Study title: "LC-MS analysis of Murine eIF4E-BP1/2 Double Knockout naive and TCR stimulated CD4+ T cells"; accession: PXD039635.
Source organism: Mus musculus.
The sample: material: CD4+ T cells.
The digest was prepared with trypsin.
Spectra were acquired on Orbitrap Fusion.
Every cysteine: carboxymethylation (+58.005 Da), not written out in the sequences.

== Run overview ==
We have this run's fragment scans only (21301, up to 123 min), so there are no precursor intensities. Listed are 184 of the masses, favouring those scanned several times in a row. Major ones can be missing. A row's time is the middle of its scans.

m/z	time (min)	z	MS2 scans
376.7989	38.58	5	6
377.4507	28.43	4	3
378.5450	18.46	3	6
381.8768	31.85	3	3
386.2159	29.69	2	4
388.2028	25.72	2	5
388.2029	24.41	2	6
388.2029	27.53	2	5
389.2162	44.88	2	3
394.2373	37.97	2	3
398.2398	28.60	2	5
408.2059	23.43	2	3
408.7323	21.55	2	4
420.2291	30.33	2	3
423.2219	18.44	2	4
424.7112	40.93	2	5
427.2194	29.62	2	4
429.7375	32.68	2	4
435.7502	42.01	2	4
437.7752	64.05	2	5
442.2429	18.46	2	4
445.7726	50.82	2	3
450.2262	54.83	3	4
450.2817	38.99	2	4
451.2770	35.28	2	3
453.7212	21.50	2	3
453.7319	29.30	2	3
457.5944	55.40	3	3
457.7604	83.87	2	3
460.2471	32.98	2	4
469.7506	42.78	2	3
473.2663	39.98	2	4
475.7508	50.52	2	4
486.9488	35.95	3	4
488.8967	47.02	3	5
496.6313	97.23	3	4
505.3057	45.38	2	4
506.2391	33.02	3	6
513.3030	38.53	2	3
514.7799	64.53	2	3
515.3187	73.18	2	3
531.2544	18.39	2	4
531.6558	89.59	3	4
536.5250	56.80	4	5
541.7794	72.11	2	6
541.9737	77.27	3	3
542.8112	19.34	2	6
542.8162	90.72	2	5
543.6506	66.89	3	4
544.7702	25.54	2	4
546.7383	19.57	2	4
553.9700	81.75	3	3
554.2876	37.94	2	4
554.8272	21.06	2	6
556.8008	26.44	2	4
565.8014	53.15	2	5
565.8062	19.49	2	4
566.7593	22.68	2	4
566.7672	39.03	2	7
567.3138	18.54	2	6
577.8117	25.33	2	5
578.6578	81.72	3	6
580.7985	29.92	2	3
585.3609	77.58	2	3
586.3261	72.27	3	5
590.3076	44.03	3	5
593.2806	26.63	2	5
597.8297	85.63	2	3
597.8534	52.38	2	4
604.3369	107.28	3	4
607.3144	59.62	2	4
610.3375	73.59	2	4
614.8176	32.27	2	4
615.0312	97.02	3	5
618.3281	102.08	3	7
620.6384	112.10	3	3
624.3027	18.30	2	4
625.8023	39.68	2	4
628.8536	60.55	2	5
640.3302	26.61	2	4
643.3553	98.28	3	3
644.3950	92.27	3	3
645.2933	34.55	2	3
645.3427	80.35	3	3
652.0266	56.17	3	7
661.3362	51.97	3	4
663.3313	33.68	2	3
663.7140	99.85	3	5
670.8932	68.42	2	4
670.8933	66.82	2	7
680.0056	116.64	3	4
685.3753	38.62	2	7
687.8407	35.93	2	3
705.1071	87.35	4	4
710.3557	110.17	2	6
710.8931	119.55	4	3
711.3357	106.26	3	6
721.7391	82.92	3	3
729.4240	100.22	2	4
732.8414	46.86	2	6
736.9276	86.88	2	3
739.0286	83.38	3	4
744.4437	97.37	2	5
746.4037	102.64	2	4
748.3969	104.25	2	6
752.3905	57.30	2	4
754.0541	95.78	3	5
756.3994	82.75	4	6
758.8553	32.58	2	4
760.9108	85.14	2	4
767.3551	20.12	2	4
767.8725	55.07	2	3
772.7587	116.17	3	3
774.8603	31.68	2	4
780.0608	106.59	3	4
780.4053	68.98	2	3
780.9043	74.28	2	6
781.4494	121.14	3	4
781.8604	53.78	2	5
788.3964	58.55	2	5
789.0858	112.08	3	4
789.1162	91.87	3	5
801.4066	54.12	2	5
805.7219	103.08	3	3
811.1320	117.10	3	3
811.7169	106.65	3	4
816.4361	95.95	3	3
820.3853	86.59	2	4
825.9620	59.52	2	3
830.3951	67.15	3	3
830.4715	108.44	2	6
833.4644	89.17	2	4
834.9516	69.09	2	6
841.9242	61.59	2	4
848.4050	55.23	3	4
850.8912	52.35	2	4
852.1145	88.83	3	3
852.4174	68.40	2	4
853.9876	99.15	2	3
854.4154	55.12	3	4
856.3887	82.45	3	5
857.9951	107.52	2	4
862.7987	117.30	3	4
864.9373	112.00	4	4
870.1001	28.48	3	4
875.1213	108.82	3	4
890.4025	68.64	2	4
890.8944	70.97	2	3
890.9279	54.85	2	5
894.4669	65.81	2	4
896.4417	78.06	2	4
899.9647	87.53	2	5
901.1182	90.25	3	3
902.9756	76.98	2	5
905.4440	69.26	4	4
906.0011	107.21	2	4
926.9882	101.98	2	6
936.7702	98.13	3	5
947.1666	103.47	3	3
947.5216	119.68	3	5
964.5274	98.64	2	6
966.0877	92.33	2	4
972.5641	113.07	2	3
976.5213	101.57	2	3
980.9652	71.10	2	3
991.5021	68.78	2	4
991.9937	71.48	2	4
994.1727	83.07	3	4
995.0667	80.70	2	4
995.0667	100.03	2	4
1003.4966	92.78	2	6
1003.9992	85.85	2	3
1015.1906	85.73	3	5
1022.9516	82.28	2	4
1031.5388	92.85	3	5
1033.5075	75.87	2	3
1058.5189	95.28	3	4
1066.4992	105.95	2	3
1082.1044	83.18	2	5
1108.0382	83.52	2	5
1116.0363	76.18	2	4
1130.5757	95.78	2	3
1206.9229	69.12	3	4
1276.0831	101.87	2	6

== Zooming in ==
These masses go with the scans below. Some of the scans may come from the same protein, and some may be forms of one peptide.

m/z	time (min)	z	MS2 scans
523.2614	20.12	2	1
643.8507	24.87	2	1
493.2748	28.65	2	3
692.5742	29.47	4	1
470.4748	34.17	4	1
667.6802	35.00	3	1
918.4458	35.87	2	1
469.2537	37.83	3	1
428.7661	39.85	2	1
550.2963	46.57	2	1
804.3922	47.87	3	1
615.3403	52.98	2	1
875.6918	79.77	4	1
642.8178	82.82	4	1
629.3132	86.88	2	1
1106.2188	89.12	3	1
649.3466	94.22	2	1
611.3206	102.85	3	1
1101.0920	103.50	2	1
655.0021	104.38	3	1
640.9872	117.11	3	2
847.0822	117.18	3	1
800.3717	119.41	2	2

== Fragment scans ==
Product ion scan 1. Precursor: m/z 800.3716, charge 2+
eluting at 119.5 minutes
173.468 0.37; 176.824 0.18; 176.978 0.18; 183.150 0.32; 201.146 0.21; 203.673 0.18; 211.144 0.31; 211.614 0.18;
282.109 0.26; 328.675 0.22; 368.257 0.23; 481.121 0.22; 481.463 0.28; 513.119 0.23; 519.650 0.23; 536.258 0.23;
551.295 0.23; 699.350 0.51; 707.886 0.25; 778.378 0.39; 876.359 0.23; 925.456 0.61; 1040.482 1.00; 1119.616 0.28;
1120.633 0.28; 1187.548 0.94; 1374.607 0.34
Marked peaks:
m/z 536.26: y4
m/z 778.38: y6 +IE
m/z 925.46: y7 +F
m/z 1040.48: y8 +D
m/z 1187.55: y9 +F
m/z 699.35: y11^2 +PL
m/z 282.11: b3-H2O
Top candidate: DSPLFDFIESCLR
Chance of being right: 0.99
Next best: none in contention
Protein: Coatomer subunit gamma-1 (Copg1, Q9QZE5)

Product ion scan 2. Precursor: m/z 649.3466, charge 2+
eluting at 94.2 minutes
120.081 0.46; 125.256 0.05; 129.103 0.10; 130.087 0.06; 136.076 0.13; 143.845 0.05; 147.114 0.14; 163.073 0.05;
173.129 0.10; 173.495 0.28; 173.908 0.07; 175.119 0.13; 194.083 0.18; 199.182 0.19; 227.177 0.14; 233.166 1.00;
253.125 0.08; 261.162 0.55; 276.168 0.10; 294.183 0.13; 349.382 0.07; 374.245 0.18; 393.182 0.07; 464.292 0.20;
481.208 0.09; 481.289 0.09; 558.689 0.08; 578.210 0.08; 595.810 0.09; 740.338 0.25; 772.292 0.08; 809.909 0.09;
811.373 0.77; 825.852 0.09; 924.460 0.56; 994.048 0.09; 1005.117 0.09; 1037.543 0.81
Marked peaks:
m/z 147.11: y1 +K
m/z 294.18: y2 +F
m/z 464.29: y4 +GL
m/z 740.34: y6 +CD
m/z 811.37: y7 +A
m/z 924.46: y8 +L
m/z 1037.54: y9 +L
m/z 261.16: b2 +FI
m/z 374.25: b3 +L
m/z 129.10: y1-H2O
m/z 130.09: y1-NH3
m/z 233.17: a2
m/z 199.18: internal IL-CO
m/z 227.18: internal IL
m/z 120.08: imm. F
Top candidate: FILLACDGLFK
Chance of being right: 0.99
Next best: none in contention
Protein: Integrin-linked kinase-associated serine/threonine phosphatase 2C (Ilkap, Q8R0F6)

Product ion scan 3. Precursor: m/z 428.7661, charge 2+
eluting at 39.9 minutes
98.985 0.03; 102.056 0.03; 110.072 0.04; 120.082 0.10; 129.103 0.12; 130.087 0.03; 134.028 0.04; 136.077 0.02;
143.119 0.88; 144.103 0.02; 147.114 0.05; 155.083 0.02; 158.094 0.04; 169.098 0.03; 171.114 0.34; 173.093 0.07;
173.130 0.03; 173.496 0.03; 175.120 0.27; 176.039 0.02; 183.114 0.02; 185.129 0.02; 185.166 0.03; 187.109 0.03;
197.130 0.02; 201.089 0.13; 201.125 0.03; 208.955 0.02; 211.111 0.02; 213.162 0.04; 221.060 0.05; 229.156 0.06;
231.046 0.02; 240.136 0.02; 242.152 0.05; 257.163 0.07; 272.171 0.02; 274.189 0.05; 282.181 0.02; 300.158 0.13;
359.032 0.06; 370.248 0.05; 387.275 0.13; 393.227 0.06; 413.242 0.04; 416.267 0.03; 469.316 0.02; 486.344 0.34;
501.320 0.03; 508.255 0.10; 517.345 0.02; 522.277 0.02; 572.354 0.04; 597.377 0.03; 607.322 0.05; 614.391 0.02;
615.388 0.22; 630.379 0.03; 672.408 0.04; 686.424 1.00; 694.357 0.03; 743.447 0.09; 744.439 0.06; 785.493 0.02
Marked peaks:
m/z 175.12: y1 +R
m/z 274.19: y2 +V
m/z 387.28: y3 +L
m/z 486.34: y4 +V
m/z 615.39: y5 +E
m/z 686.42: y6 +A
m/z 785.49: y7 +V
m/z 171.11: b2 +AV
m/z 242.15: b3 +A
m/z 158.09: y1-NH3
m/z 257.16: y2-NH3
m/z 370.25: y3-NH3
m/z 469.32: y4-NH3
m/z 597.38: y5-H2O
m/z 143.12: a2
m/z 173.09: internal AE-CO
m/z 185.17: internal VL-CO
m/z 201.09: internal AE
m/z 213.16: internal VL
m/z 300.16: internal VAE
m/z 413.24: internal AEVL
m/z 102.06: imm. E
Top candidate: AVAEVLVR
Chance of being right: 0.99
Next best: none in contention
Protein: Endophilin-A2 (Sh3gl1, Q62419)

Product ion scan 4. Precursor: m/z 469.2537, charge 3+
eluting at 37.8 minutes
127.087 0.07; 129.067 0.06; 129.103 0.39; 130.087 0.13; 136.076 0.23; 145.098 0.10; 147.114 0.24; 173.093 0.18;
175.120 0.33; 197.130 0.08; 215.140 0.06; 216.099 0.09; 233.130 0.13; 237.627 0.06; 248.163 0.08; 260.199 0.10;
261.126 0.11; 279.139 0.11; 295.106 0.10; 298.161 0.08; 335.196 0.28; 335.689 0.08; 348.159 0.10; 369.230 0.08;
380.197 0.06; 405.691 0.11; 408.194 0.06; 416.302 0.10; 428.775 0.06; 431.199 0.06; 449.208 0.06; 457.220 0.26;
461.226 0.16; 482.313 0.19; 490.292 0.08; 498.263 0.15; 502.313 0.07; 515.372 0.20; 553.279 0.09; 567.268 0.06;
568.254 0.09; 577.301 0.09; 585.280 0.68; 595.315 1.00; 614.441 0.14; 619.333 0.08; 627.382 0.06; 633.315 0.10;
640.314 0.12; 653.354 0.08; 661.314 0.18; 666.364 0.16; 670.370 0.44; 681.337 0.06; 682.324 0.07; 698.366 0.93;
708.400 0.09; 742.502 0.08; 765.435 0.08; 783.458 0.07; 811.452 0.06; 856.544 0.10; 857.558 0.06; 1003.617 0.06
Marked peaks:
m/z 147.11: y1 +K
m/z 248.16: y2 +T
m/z 335.20: y3 +S
m/z 498.26: y4 +Y
m/z 595.32: y5 +P
m/z 298.16: y5^2
m/z 708.40: y6 +I
m/z 457.22: b4
m/z 585.28: b5 +Q
m/z 698.37: b6 +L
m/z 811.45: b7 +I
m/z 129.10: y1-H2O
m/z 130.09: y1-NH3
m/z 577.30: y5-H2O
m/z 567.27: b5-H2O
m/z 568.25: b5-NH3
m/z 681.34: b6-NH3
m/z 670.37: a6
m/z 783.46: a7
m/z 233.13: internal PY-CO
m/z 261.13: internal PY
m/z 348.16: internal PYS
m/z 449.21: internal PYST
m/z 136.08: imm. Y
Top candidate: QRGDQLIPYSTK
Chance of being right: 0.99
Next best: none in contention
Protein: Transmembrane protein 43 (Tmem43, Q9DBS1)

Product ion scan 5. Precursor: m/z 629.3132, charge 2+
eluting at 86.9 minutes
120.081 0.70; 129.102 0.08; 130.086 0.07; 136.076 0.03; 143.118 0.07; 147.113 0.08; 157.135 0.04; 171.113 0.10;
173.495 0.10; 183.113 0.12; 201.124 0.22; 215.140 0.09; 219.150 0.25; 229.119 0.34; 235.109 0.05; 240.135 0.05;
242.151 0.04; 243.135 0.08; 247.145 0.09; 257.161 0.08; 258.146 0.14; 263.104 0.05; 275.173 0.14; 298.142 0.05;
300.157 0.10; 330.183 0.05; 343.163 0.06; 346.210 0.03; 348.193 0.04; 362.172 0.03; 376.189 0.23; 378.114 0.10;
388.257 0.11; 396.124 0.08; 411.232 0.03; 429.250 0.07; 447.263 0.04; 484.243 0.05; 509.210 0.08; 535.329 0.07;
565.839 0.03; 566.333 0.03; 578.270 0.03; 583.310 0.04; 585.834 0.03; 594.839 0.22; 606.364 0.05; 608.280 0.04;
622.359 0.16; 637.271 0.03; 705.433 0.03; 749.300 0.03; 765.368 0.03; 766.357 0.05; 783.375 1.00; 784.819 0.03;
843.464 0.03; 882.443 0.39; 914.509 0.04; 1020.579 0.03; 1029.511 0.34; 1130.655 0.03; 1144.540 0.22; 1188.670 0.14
Marked peaks:
m/z 147.11: y1 +K
m/z 275.17: y2 +Q
m/z 388.26: y3 +L
m/z 535.33: y4 +F
m/z 622.36: y5 +S
m/z 783.38: y6 +C
m/z 882.44: y7 +V
m/z 1029.51: y8 +F
m/z 1144.54: y9 +D
m/z 229.12: b2 +LD
m/z 376.19: b3 +F
m/z 129.10: y1-H2O
m/z 130.09: y1-NH3
m/z 257.16: y2-H2O
m/z 258.15: y2-NH3
m/z 765.37: y6-H2O
m/z 201.12: a2
m/z 348.19: a3
m/z 219.15: internal FV-CO
m/z 235.11: internal SF
m/z 242.15: internal LQ
m/z 247.15: internal FV
m/z 263.10: internal DF
m/z 362.17: internal DFV
m/z 378.11: internal CSF-H2O
m/z 396.12: internal CSF
m/z 509.21: internal CSFL
m/z 120.08: imm. F
Top candidate: LDFVCSFLQK
Chance of being right: 0.99
Next best: none in contention
Protein: Nuclear mitotic apparatus protein 1 (Numa1, E9Q7G0)

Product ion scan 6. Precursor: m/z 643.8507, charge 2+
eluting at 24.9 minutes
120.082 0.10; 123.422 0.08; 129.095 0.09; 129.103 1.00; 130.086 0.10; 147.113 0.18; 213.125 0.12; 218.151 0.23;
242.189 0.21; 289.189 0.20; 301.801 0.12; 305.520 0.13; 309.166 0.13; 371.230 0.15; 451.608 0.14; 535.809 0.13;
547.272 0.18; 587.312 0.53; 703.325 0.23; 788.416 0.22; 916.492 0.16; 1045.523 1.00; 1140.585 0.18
Marked peaks:
m/z 147.11: y1 +K
m/z 218.15: y2 +A
m/z 289.19: y3 +A
m/z 547.27: y5 +EE
m/z 788.42: y7 +QL
m/z 1045.52: y9 +EQ
m/z 587.31: y10^2 +K
m/z 242.19: b2 +LK
m/z 371.23: b3 +E
m/z 1140.59: b10
m/z 129.10: y1-H2O
m/z 130.09: y1-NH3
Top candidate: LKEQQLEEAAK
Chance of being right: 0.99
Next best: none in contention
Protein: Nuclear mitotic apparatus protein 1 (Numa1, E9Q7G0)

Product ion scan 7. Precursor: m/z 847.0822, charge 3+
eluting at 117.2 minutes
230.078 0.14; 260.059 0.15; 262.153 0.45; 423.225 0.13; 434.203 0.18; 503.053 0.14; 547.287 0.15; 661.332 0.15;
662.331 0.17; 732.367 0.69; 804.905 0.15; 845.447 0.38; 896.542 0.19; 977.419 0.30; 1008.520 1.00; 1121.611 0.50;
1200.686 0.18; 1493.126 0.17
Marked peaks:
m/z 262.15: y2 +SR
m/z 434.20: y4 +GD
m/z 547.29: y5 +L
m/z 661.33: y6 +N
m/z 732.37: y7 +A
m/z 845.45: y8 +I
m/z 423.23: y8^2
m/z 1008.52: y9 +Y
m/z 1121.61: y10 +L
m/z 977.42: b10
m/z 230.08: internal DN
Top candidate: DGSTATCVLAVDNILYIANLGDSR
Chance of being right: 0.90
Next best: none in contention
Protein: Integrin-linked kinase-associated serine/threonine phosphatase 2C (Ilkap, Q8R0F6)

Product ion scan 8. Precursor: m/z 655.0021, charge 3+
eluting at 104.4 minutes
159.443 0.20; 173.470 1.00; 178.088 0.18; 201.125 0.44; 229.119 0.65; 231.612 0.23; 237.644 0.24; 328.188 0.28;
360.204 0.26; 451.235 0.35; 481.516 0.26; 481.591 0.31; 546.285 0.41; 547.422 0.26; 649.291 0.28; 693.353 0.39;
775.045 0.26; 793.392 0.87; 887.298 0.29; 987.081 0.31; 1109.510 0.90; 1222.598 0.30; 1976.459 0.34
Marked peaks:
m/z 360.20: y3 +ANR
m/z 546.29: y4 +W
m/z 693.35: y5 +F
m/z 1109.51: y9
m/z 1222.60: y10 +I
m/z 229.12: b2 +DL
m/z 328.19: b3 +V
m/z 201.13: a2
Top candidate: DLVVSQVISAEEFWANR
Chance of being right: 0.90
Next best: none in contention
Protein: General transcription factor IIH subunit 1 (Gtf2h1, Q9DBA9)

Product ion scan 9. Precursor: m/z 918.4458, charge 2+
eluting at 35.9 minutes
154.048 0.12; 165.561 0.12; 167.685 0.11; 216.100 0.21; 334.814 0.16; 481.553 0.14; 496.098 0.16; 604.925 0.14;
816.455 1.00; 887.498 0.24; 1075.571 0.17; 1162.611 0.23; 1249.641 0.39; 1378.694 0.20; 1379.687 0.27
Marked peaks:
m/z 816.46: y8
m/z 887.50: y9 +A
m/z 1075.57: y11 +ST
m/z 1162.61: y12 +S
m/z 1249.64: y13 +S
m/z 1378.69: y14 +E
m/z 216.10: internal SQ
m/z 1379.69: y14 iso1
Top candidate: ELSQESSSTAPGSEVTVK
Chance of being right: 0.90
Next best: none in contention
Protein: Nuclear receptor coactivator 2 (Ncoa2, Q61026)

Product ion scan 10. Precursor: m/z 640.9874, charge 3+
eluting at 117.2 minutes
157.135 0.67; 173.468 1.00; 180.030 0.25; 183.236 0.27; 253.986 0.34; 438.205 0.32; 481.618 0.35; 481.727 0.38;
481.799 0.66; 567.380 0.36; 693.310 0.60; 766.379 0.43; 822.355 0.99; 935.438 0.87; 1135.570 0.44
Marked peaks:
m/z 693.31: y6
m/z 822.36: y7 +E
m/z 935.44: y8 +I
m/z 1135.57: y10 +SI
m/z 157.14: a2
Top candidate: AIVDCIISIIEENSESK
Chance of being right: 0.90
Next best: none in contention
Protein: Coatomer subunit gamma-1 (Copg1, Q9QZE5)

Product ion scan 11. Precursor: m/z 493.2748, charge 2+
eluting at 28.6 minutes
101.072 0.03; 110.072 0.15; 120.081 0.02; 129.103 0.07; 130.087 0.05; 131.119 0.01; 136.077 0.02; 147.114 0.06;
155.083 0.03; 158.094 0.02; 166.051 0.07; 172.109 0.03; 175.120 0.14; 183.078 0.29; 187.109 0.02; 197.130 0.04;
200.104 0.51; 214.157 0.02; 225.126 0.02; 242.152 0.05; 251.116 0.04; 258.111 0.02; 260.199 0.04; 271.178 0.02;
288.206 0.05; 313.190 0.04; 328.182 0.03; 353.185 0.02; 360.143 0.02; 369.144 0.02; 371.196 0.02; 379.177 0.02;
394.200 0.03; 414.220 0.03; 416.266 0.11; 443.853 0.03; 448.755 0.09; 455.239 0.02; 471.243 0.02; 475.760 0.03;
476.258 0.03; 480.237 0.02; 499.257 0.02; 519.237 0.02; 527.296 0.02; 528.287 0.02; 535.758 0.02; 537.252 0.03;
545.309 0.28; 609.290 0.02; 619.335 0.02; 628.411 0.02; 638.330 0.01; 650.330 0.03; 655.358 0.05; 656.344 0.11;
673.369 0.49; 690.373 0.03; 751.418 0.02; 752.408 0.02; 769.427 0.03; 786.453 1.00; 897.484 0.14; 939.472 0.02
Marked peaks:
m/z 175.12: y1 +R
m/z 288.21: y2 +L
m/z 416.27: y3 +Q
m/z 545.31: y4 +E
m/z 673.37: y5 +Q
m/z 786.45: y6 +L
m/z 200.10: b2 +AQ
m/z 313.19: b3 +L
m/z 158.09: y1-NH3
m/z 271.18: y2-NH3
m/z 527.30: y4-H2O
m/z 528.29: y4-NH3
m/z 655.36: y5-H2O
m/z 656.34: y5-NH3
m/z 328.18: y5-H2O^2
m/z 769.43: y6-NH3
m/z 897.48: y7-NH3
m/z 448.76: y7-H2O^2
m/z 183.08: b2-NH3
m/z 172.11: a2
m/z 214.16: internal QL-CO
m/z 242.15: internal QL
m/z 258.11: internal QE
m/z 353.19: internal LQE-H2O
m/z 371.20: internal LQE
m/z 499.26: internal QLQE
m/z 101.07: imm. Q
Top candidate: AQLQEQLR
Chance of being right: 0.99
Next best: none in contention
Protein: Nuclear mitotic apparatus protein 1 (Numa1, E9Q7G0)

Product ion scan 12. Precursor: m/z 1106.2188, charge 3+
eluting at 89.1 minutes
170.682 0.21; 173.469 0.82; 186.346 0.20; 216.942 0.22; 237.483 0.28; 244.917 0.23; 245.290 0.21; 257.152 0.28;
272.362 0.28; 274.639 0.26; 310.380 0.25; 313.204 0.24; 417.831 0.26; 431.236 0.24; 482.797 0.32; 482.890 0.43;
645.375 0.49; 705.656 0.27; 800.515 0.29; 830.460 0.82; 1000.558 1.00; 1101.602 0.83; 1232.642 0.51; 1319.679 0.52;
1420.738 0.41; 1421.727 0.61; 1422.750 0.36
Marked peaks:
m/z 431.24: y3 +QQR
m/z 645.38: y5 +TL
m/z 830.46: y7 +NA
m/z 1000.56: y9 +GL
m/z 1101.60: y10 +T
m/z 1232.64: y11 +M
m/z 1319.68: y12 +S
m/z 1420.74: y13 +T
Top candidate: EELEQASQAQGAQLTAQLTSMTGLNATLQQR
Chance of being right: 0.90
Next best: none in contention
Protein: Nuclear mitotic apparatus protein 1 (Numa1, E9Q7G0)

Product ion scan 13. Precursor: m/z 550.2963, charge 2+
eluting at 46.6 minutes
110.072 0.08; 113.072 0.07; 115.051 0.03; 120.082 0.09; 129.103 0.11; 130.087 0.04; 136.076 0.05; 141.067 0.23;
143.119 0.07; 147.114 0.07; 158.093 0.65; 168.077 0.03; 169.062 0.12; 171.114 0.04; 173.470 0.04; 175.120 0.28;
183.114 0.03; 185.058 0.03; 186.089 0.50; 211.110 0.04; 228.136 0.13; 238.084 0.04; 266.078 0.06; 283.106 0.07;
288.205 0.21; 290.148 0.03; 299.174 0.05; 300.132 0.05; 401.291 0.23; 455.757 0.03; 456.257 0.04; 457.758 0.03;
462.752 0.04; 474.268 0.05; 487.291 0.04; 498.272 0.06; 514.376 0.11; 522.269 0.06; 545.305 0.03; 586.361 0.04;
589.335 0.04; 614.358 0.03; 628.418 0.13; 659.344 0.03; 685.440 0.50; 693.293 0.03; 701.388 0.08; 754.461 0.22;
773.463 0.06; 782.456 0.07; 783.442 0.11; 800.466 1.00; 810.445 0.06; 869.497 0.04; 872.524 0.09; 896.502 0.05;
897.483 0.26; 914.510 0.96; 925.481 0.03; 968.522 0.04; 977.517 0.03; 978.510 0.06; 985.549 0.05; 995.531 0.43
Marked peaks:
m/z 147.11: y1 +K
m/z 914.51: y8
m/z 457.76: y8^2
m/z 985.55: y9 +A
m/z 186.09: b2 +NA
m/z 129.10: y1-H2O
m/z 130.09: y1-NH3
m/z 896.50: y8-H2O
m/z 897.48: y8-NH3
m/z 968.52: y9-NH3
m/z 168.08: b2-H2O
m/z 169.06: b2-NH3
m/z 158.09: a2
Top candidate: NAEGSLPQRK
Chance of being right: 0.90
Next best: none in contention
Protein: Guanylate cyclase soluble subunit alpha-1 (Gucy1a1, Q9ERL9)

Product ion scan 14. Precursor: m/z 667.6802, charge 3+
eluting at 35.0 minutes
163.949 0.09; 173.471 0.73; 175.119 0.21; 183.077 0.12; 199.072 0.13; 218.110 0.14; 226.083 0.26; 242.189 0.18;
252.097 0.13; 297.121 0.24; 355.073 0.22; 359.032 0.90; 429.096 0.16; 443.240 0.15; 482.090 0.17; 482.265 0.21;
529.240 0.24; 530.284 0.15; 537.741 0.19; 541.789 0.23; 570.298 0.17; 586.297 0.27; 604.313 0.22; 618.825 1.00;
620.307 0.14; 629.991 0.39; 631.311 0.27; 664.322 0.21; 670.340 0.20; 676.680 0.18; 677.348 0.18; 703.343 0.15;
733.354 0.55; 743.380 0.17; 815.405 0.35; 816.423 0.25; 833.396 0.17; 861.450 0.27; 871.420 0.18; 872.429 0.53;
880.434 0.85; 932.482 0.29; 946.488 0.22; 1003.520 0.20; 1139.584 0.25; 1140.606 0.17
Relative to scan 6, the neutral mass is about 714.33 Da heavier. The peaks in common include that scan's b2 and b10. Shifted by that mass: scan 6's y1 to 861.45 (y7 here), y2 to 932.48 (y8 here), y3 to 1003.52 (y9 here).
Marked peaks:
m/z 175.12: y1 +R
m/z 604.31: y5
m/z 733.35: y6 +E
m/z 861.45: y7 +K
m/z 932.48: y8 +A
m/z 1003.52: y9 +A
m/z 631.31: y11^2 +EE
m/z 880.43: y15^2
m/z 629.99: y16^3 +K
m/z 242.19: b2 +LK
m/z 1140.61: b10
m/z 586.30: y5-H2O
m/z 743.38: y13-NH3^2
m/z 871.42: y15-H2O^2
m/z 482.27: b4-NH3
Top candidate: LKEQQLEEAAKEQEATR
Chance of being right: 0.99
Next best: none in contention
Protein: Nuclear mitotic apparatus protein 1 (Numa1, E9Q7G0)

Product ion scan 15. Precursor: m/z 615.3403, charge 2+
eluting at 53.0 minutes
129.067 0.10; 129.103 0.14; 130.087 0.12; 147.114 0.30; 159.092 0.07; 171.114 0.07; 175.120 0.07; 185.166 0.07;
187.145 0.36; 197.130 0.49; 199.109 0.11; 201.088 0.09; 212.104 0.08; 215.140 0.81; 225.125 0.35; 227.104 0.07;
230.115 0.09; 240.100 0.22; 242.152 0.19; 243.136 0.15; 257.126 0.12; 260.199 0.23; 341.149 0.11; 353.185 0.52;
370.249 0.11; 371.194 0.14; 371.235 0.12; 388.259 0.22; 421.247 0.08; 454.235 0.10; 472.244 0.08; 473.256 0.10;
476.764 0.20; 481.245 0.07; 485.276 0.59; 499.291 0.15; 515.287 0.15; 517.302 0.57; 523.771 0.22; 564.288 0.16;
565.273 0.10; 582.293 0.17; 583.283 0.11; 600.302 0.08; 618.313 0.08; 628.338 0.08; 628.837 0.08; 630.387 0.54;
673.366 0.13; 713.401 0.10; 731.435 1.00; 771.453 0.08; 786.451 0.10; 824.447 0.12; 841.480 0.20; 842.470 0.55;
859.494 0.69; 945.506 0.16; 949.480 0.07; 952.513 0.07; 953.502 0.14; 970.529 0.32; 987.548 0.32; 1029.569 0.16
Marked peaks:
m/z 147.11: y1 +K
m/z 260.20: y2 +L
m/z 388.26: y3 +Q
m/z 517.30: y4 +E
m/z 630.39: y5 +L
m/z 731.44: y6 +T
m/z 859.49: y7 +Q
m/z 987.55: y8 +Q
m/z 243.14: b2 +EL
m/z 371.19: b3 +Q
m/z 600.30: b5 +QT
m/z 129.10: y1-H2O
m/z 130.09: y1-NH3
m/z 370.25: y3-H2O
m/z 371.24: y3-NH3
m/z 499.29: y4-H2O
m/z 841.48: y7-H2O
m/z 842.47: y7-NH3
m/z 421.25: y7-H2O^2
m/z 970.53: y8-NH3
m/z 485.28: y8-H2O^2
m/z 225.13: b2-H2O
m/z 353.19: b3-H2O
m/z 481.25: b4-H2O
m/z 582.29: b5-H2O
m/z 215.14: a2
m/z 212.10: internal QT-H2O
m/z 230.12: internal QT
m/z 242.15: internal LQ
m/z 257.13: internal QQ
m/z 472.24: internal QTLE
Top candidate: ELQQTLEQLK
Chance of being right: 0.99
Next best: none in contention
Protein: Nuclear mitotic apparatus protein 1 (Numa1, E9Q7G0)

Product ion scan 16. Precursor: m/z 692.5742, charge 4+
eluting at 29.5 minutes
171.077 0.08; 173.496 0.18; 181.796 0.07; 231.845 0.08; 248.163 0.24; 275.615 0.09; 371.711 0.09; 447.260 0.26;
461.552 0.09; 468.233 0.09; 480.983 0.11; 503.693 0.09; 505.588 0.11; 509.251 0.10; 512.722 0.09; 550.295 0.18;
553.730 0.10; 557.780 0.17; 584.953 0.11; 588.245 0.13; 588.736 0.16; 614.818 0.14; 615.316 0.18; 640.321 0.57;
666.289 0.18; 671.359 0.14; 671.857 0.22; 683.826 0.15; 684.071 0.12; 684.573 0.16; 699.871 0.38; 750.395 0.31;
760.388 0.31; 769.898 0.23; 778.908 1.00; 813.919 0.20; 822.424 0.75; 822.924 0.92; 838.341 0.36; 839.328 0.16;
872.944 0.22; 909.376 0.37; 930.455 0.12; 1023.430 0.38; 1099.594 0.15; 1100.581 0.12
Marked peaks:
m/z 248.16: y2 +TK
m/z 447.26: y4 +AQ
m/z 760.39: y7 +PTD
m/z 1099.59: y11
m/z 550.30: y11^2
m/z 614.82: y12^2 +E
m/z 671.36: y13^2 +L
m/z 699.87: y14^2 +G
m/z 750.40: y15^2 +T
m/z 778.91: y16^2 +G
m/z 822.42: y17^2 +S
m/z 872.94: y18^2 +T
m/z 666.29: b6
m/z 838.34: b8 +GD
m/z 909.38: b9 +A
m/z 1023.43: b10 +N
m/z 769.90: y16-H2O^2
m/z 813.92: y17-NH3^2
m/z 553.73: b11-H2O^2
m/z 615.32: y12^2 iso1
m/z 671.86: y13^2 iso1
m/z 822.92: y17^2 iso1
Top candidate: GDLNHEGDANTSGTGLEGGPKPTDAQTK
Chance of being right: 0.99
Next best: none in contention
Protein: Tether containing UBX domain for GLUT4 (Aspscr1, Q8VBT9)

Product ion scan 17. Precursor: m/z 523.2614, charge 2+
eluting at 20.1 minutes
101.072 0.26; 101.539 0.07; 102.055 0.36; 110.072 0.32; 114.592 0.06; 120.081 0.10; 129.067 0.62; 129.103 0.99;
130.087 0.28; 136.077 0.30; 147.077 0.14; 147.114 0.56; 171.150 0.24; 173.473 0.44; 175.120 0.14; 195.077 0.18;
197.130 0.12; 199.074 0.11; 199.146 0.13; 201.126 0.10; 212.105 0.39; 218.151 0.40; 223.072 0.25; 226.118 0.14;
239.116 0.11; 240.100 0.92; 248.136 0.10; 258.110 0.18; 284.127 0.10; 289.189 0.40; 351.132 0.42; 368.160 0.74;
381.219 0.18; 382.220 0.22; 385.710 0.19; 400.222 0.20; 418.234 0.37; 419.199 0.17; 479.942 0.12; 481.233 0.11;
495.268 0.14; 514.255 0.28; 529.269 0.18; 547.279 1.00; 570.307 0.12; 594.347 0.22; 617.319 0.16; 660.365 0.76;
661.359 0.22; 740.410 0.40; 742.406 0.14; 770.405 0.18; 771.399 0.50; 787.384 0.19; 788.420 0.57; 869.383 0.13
Relative to scan 6, the neutral mass is about 241.18 Da lighter. Recurring here: that scan's y1, y2, y3, y5 and y7.
Marked peaks:
m/z 147.11: y1 +K
m/z 218.15: y2 +A
m/z 289.19: y3 +A
m/z 418.23: y4 +E
m/z 547.28: y5 +E
m/z 660.37: y6 +L
m/z 788.42: y7 +Q
m/z 258.11: b2 +EQ
m/z 129.10: y1-H2O
m/z 130.09: y1-NH3
m/z 201.13: y2-NH3
m/z 400.22: y4-H2O
m/z 529.27: y5-H2O
m/z 770.41: y7-H2O
m/z 771.40: y7-NH3
m/z 385.71: y7-H2O^2
m/z 240.10: b2-H2O
m/z 368.16: b3-H2O
m/z 102.06: a1
m/z 514.26: parent-H2O^2
m/z 101.07: imm. Q
Top candidate: EQQLEEAAK
Chance of being right: 0.99
Next best: none in contention
Protein: Nuclear mitotic apparatus protein 1 (Numa1, E9Q7G0)

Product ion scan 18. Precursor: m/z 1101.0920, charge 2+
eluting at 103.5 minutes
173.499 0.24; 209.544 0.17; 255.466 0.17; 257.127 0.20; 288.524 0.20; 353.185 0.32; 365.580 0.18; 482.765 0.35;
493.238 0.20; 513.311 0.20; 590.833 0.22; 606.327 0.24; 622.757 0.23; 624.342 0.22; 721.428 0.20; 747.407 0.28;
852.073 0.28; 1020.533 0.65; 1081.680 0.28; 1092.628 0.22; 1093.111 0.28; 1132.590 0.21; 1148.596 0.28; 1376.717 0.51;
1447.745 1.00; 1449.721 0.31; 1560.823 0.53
Marked peaks:
m/z 747.41: y7
m/z 1020.53: y10 +SSV
m/z 1148.60: y11 +Q
m/z 1376.72: y13 +DL
m/z 1447.75: y14 +A
m/z 1560.82: y15 +I
m/z 257.13: b2 +QQ
m/z 353.19: b3-NH3
m/z 624.34: b6-NH3
Top candidate: QQLASLIADLQSSVSNLSQAK
Chance of being right: 0.90
Next best: none in contention
Protein: Nuclear mitotic apparatus protein 1 (Numa1, E9Q7G0)

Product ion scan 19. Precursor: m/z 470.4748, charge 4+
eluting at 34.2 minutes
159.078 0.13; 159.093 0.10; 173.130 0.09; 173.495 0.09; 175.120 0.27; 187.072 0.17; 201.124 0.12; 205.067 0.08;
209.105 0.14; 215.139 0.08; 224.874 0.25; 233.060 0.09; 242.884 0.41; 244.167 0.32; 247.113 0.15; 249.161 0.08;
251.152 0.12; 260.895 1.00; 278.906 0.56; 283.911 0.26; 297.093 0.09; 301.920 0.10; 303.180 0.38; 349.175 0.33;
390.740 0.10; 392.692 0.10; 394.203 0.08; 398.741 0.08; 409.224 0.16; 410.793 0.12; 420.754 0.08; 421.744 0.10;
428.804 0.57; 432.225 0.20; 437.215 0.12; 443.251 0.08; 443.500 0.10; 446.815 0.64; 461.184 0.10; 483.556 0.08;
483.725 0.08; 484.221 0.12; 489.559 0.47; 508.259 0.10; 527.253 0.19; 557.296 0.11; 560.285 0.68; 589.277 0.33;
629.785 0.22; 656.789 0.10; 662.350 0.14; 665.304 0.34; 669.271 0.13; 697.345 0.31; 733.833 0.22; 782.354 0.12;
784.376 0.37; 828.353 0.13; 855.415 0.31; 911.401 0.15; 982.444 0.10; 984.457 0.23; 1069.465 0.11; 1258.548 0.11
Marked peaks:
m/z 175.12: y1 +R
m/z 303.18: y2 +Q
m/z 432.23: y3 +E
m/z 560.29: y4 +Q
m/z 697.35: y5 +H
m/z 349.18: y5^2
m/z 784.38: y6 +S
m/z 392.69: y6^2
m/z 855.42: y7 +A
m/z 984.46: y8 +E
m/z 1258.55: y10 +CI
m/z 629.79: y10^2
m/z 665.30: y11^2 +A
m/z 733.83: y12^2 +H
m/z 489.56: y12^3
m/z 527.25: y13^3 +L
m/z 589.28: y15^3 +GE
m/z 782.35: b7
m/z 483.73: y8-H2O^2
m/z 484.22: y8-NH3^2
m/z 656.79: y11-NH3^2
m/z 159.08: internal AS
m/z 187.07: internal GE
m/z 205.07: internal AC-CO
m/z 209.11: internal HA
m/z 233.06: internal AC
m/z 251.15: internal LH
m/z 437.22: internal GELH
Top candidate: IGELHACIEASHQEQR
Chance of being right: 0.99
Next best: none in contention
Protein: Nuclear mitotic apparatus protein 1 (Numa1, E9Q7G0)

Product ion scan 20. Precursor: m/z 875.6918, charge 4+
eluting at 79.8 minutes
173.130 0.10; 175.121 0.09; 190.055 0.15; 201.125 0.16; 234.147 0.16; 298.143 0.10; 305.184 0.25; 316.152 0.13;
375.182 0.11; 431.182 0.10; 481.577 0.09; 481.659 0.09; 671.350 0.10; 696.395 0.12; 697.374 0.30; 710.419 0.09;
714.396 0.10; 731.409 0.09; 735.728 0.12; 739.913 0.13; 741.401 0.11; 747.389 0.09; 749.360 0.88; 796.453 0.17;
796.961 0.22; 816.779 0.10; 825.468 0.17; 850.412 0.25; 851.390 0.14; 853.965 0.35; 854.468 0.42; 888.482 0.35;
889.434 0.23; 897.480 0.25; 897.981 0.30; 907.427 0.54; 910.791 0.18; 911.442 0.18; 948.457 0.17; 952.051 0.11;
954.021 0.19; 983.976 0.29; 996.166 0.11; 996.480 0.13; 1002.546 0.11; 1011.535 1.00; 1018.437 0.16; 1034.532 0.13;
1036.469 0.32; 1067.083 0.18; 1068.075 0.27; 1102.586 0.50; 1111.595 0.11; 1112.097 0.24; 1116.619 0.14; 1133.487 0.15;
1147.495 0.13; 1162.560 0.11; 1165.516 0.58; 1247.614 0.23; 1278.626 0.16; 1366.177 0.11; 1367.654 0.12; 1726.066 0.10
Marked peaks:
m/z 234.15: y2 +SK
m/z 305.18: y3 +A
m/z 749.36: y7
m/z 375.18: y7^2
m/z 850.41: y8 +T
m/z 907.43: y9 +G
m/z 1036.47: y10 +E
m/z 1165.52: y11 +E
m/z 697.37: b6
m/z 825.47: b7 +K
m/z 696.40: b12^2
m/z 739.91: b13^2 +S
m/z 796.45: b14^2 +I
m/z 853.97: b15^2 +D
m/z 897.48: b16^2 +S
m/z 954.02: b17^2 +L
m/z 1011.54: b18^2 +D
m/z 1068.08: b19^2 +L
m/z 1111.60: b20^2 +S
m/z 741.40: b20^3
m/z 1147.50: y11-H2O
m/z 888.48: b16-H2O^2
m/z 1002.55: b18-H2O^2
m/z 1102.59: b20-H2O^2
m/z 173.13: internal LS-CO
m/z 201.13: internal LS
m/z 298.14: internal DLS-H2O
m/z 316.15: internal DLS
m/z 431.18: internal DSLD
m/z 796.96: b14^2 iso1
m/z 854.47: b15^2 iso1
m/z 897.98: b16^2 iso1
m/z 1112.10: b20^2 iso1
Top candidate: SREPQVKPQLDLSIDSLDLSLEEGTPCSVASK
Chance of being right: 0.99
Next best: none in contention
Protein: Nuclear mitotic apparatus protein 1 (Numa1, E9Q7G0)

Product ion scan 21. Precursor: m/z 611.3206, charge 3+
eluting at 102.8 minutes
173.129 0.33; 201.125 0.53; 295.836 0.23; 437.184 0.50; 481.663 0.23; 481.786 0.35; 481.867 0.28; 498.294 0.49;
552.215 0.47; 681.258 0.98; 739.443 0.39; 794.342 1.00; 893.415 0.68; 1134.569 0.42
Marked peaks:
m/z 437.18: y3 +TCR
m/z 552.22: y4 +D
m/z 681.26: y5 +E
m/z 794.34: y6 +L
m/z 893.42: y7 +V
m/z 1134.57: y9 +LQ
m/z 201.13: b2 +VT
m/z 173.13: a2
m/z 498.29: internal PSTVL
Top candidate: VTPSTVLLQVLEDTCR
Chance of being right: 0.90
Next best: none in contention
Protein: Tether containing UBX domain for GLUT4 (Aspscr1, Q8VBT9)

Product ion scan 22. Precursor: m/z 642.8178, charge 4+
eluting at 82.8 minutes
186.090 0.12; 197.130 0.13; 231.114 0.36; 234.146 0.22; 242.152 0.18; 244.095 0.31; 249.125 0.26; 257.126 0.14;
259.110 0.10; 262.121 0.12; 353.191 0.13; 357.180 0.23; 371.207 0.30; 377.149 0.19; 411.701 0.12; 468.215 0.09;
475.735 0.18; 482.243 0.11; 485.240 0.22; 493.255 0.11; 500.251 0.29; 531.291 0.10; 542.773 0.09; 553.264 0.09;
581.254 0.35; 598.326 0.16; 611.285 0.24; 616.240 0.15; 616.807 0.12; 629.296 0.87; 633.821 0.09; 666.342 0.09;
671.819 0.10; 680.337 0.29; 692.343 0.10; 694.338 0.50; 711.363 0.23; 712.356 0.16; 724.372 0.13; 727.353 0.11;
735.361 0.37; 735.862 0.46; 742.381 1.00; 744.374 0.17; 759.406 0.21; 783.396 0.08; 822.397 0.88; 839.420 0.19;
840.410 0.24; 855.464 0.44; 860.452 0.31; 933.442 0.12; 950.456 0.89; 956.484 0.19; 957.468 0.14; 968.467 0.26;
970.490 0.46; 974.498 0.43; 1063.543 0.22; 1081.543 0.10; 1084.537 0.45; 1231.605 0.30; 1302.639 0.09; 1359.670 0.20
Marked peaks:
m/z 234.15: y2 +SK
m/z 371.21: y3 +H
m/z 500.25: y4 +E
m/z 629.30: y5 +E
m/z 742.38: y6 +I
m/z 855.46: y7 +L
m/z 970.49: y8 +D
m/z 1084.54: y9 +N
m/z 542.77: y9^2
m/z 1231.61: y10 +F
m/z 1302.64: y11 +A
m/z 1359.67: y12 +G
m/z 680.34: y12^2
m/z 744.37: y13^2 +Q
m/z 840.41: b7
m/z 968.47: b8 +Q
m/z 1081.54: b9 +L
m/z 633.82: b11^2 +QG
m/z 482.24: y4-H2O
m/z 611.29: y5-H2O
m/z 724.37: y6-H2O
m/z 671.82: y12-NH3^2
m/z 735.36: y13-H2O^2
m/z 259.11: b2-H2O
m/z 581.25: b5-H2O
m/z 694.34: b6-H2O
m/z 822.40: b7-H2O
m/z 411.70: b7-H2O^2
m/z 950.46: b8-H2O
m/z 475.74: b8-H2O^2
m/z 1063.54: b9-H2O
m/z 249.13: a2
m/z 186.09: internal AN
m/z 242.15: internal LQ
m/z 257.13: internal QQ
m/z 262.12: internal FN
m/z 377.15: internal FND
m/z 493.26: internal NHLQ
m/z 735.86: y13-H2O^2 iso1
Top candidate: EFANHLQQLQGAFNDLIEEHSK
Chance of being right: 0.99
Next best: none in contention
Protein: Nuclear mitotic apparatus protein 1 (Numa1, E9Q7G0)

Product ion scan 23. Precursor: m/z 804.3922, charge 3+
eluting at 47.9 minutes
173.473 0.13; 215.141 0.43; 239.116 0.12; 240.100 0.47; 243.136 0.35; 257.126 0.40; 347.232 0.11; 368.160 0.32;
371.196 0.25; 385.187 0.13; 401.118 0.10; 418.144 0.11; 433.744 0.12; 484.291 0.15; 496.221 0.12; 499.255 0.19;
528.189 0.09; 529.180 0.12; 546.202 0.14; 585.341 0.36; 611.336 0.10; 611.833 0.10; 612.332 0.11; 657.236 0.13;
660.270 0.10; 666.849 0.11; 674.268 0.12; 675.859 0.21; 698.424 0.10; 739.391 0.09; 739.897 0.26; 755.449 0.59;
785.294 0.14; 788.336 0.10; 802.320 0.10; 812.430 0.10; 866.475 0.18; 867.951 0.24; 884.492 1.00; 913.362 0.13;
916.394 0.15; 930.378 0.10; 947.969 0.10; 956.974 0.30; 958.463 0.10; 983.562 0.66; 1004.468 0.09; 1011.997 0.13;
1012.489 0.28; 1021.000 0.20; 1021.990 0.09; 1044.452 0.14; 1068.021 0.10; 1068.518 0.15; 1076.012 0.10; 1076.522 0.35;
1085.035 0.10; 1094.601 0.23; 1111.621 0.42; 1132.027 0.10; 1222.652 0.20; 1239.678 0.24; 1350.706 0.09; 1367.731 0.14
Marked peaks:
m/z 347.23: y3 +SLK
m/z 484.29: y4 +H
m/z 585.34: y5 +T
m/z 698.42: y6 +L
m/z 755.45: y7 +G
m/z 884.49: y8 +E
m/z 983.56: y9 +V
m/z 1111.62: y10 +Q
m/z 1239.68: y11 +Q
m/z 1367.73: y12 +Q
m/z 812.43: y14^2 +QQ
m/z 956.97: y16^2 +CQ
m/z 1021.00: y17^2 +Q
m/z 1085.04: y18^2 +Q
m/z 243.14: b2 +LE
m/z 371.20: b3 +Q
m/z 499.26: b4 +Q
m/z 660.27: b5 +C
m/z 788.34: b6 +Q
m/z 916.39: b7 +Q
m/z 1044.45: b8 +Q
m/z 866.48: y8-H2O
m/z 433.74: y8-H2O^2
m/z 1094.60: y10-NH3
m/z 1222.65: y11-NH3
m/z 611.34: y11-H2O^2
m/z 611.83: y11-NH3^2
m/z 1350.71: y12-NH3
m/z 675.86: y12-NH3^2
m/z 739.39: y13-H2O^2
m/z 739.90: y13-NH3^2
m/z 867.95: y15-NH3^2
m/z 947.97: y16-H2O^2
m/z 1012.00: y17-H2O^2
m/z 1012.49: y17-NH3^2
m/z 1076.01: y18-H2O^2
m/z 1076.52: y18-NH3^2
m/z 215.14: a2
m/z 239.12: internal TH
m/z 257.13: internal QQ
m/z 385.19: internal QQQ
m/z 418.14: internal QQC
m/z 546.20: internal QQCQ
m/z 612.33: y11-NH3^2 iso1
Top candidate: LEQQCQQQQQQVEGLTHSLK
Chance of being right: 0.99
Next best: none in contention
Protein: Nuclear mitotic apparatus protein 1 (Numa1, E9Q7G0)

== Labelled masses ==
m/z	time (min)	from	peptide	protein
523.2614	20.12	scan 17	EQQLEEAAK	Numa1
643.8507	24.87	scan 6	LKEQQLEEAAK	Numa1
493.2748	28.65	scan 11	AQLQEQLR	Numa1
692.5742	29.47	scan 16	GDLNHEGDANTSGTGLEGGPKPTDAQTK	Aspscr1
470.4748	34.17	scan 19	IGELHACIEASHQEQR	Numa1
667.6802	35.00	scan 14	LKEQQLEEAAKEQEATR	Numa1
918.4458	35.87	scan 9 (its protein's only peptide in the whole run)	ELSQESSSTAPGSEVTVK	Ncoa2 (rests on one peptide)
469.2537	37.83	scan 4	QRGDQLIPYSTK	Tmem43
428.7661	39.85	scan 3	AVAEVLVR	Sh3gl1
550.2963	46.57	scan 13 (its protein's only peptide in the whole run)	NAEGSLPQRK	Gucy1a1 (rests on one peptide)
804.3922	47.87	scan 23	LEQQCQQQQQQVEGLTHSLK	Numa1
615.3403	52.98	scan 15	ELQQTLEQLK	Numa1
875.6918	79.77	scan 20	SREPQVKPQLDLSIDSLDLSLEEGTPCSVASK	Numa1
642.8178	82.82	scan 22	EFANHLQQLQGAFNDLIEEHSK	Numa1
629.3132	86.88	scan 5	LDFVCSFLQK	Numa1
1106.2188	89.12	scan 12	EELEQASQAQGAQLTAQLTSMTGLNATLQQR	Numa1
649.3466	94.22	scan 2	FILLACDGLFK	Ilkap
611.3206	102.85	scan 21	VTPSTVLLQVLEDTCR	Aspscr1
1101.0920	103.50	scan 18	QQLASLIADLQSSVSNLSQAK	Numa1
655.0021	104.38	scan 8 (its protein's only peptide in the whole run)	DLVVSQVISAEEFWANR	Gtf2h1 (rests on one peptide)
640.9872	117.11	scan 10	AIVDCIISIIEENSESK	Copg1
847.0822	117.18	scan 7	DGSTATCVLAVDNILYIANLGDSR	Ilkap
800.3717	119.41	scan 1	DSPLFDFIESCLR	Copg1

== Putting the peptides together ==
- Scans 1 and 10: 2 peptides of Coatomer subunit gamma-1 (Copg1, Q9QZE5). These scans cover residues 248-260 and 416-432 of its 874 residues.
- Scans 2 and 7: 2 peptides of Integrin-linked kinase-associated serine/threonine phosphatase 2C (Ilkap, Q8R0F6). These scans cover residues 215-238 and 320-330 of its 392 residues.
- Scans 5, 6, 11, 12, 14, 15, 17, 18, 19, 20, 22 and 23: 12 peptides of Nuclear mitotic apparatus protein 1 (Numa1, E9Q7G0). These scans cover residues 61-70, 327-348, 460-511, 556-572, 646-661, 692-699, 1069-1078, 1128-1147 and 1691-1722 of its 2094 residues.
- Scans 16 and 21: 2 peptides of Tether containing UBX domain for GLUT4 (Aspscr1, Q8VBT9). These scans cover residues 26-41 and 219-246 of its 550 residues.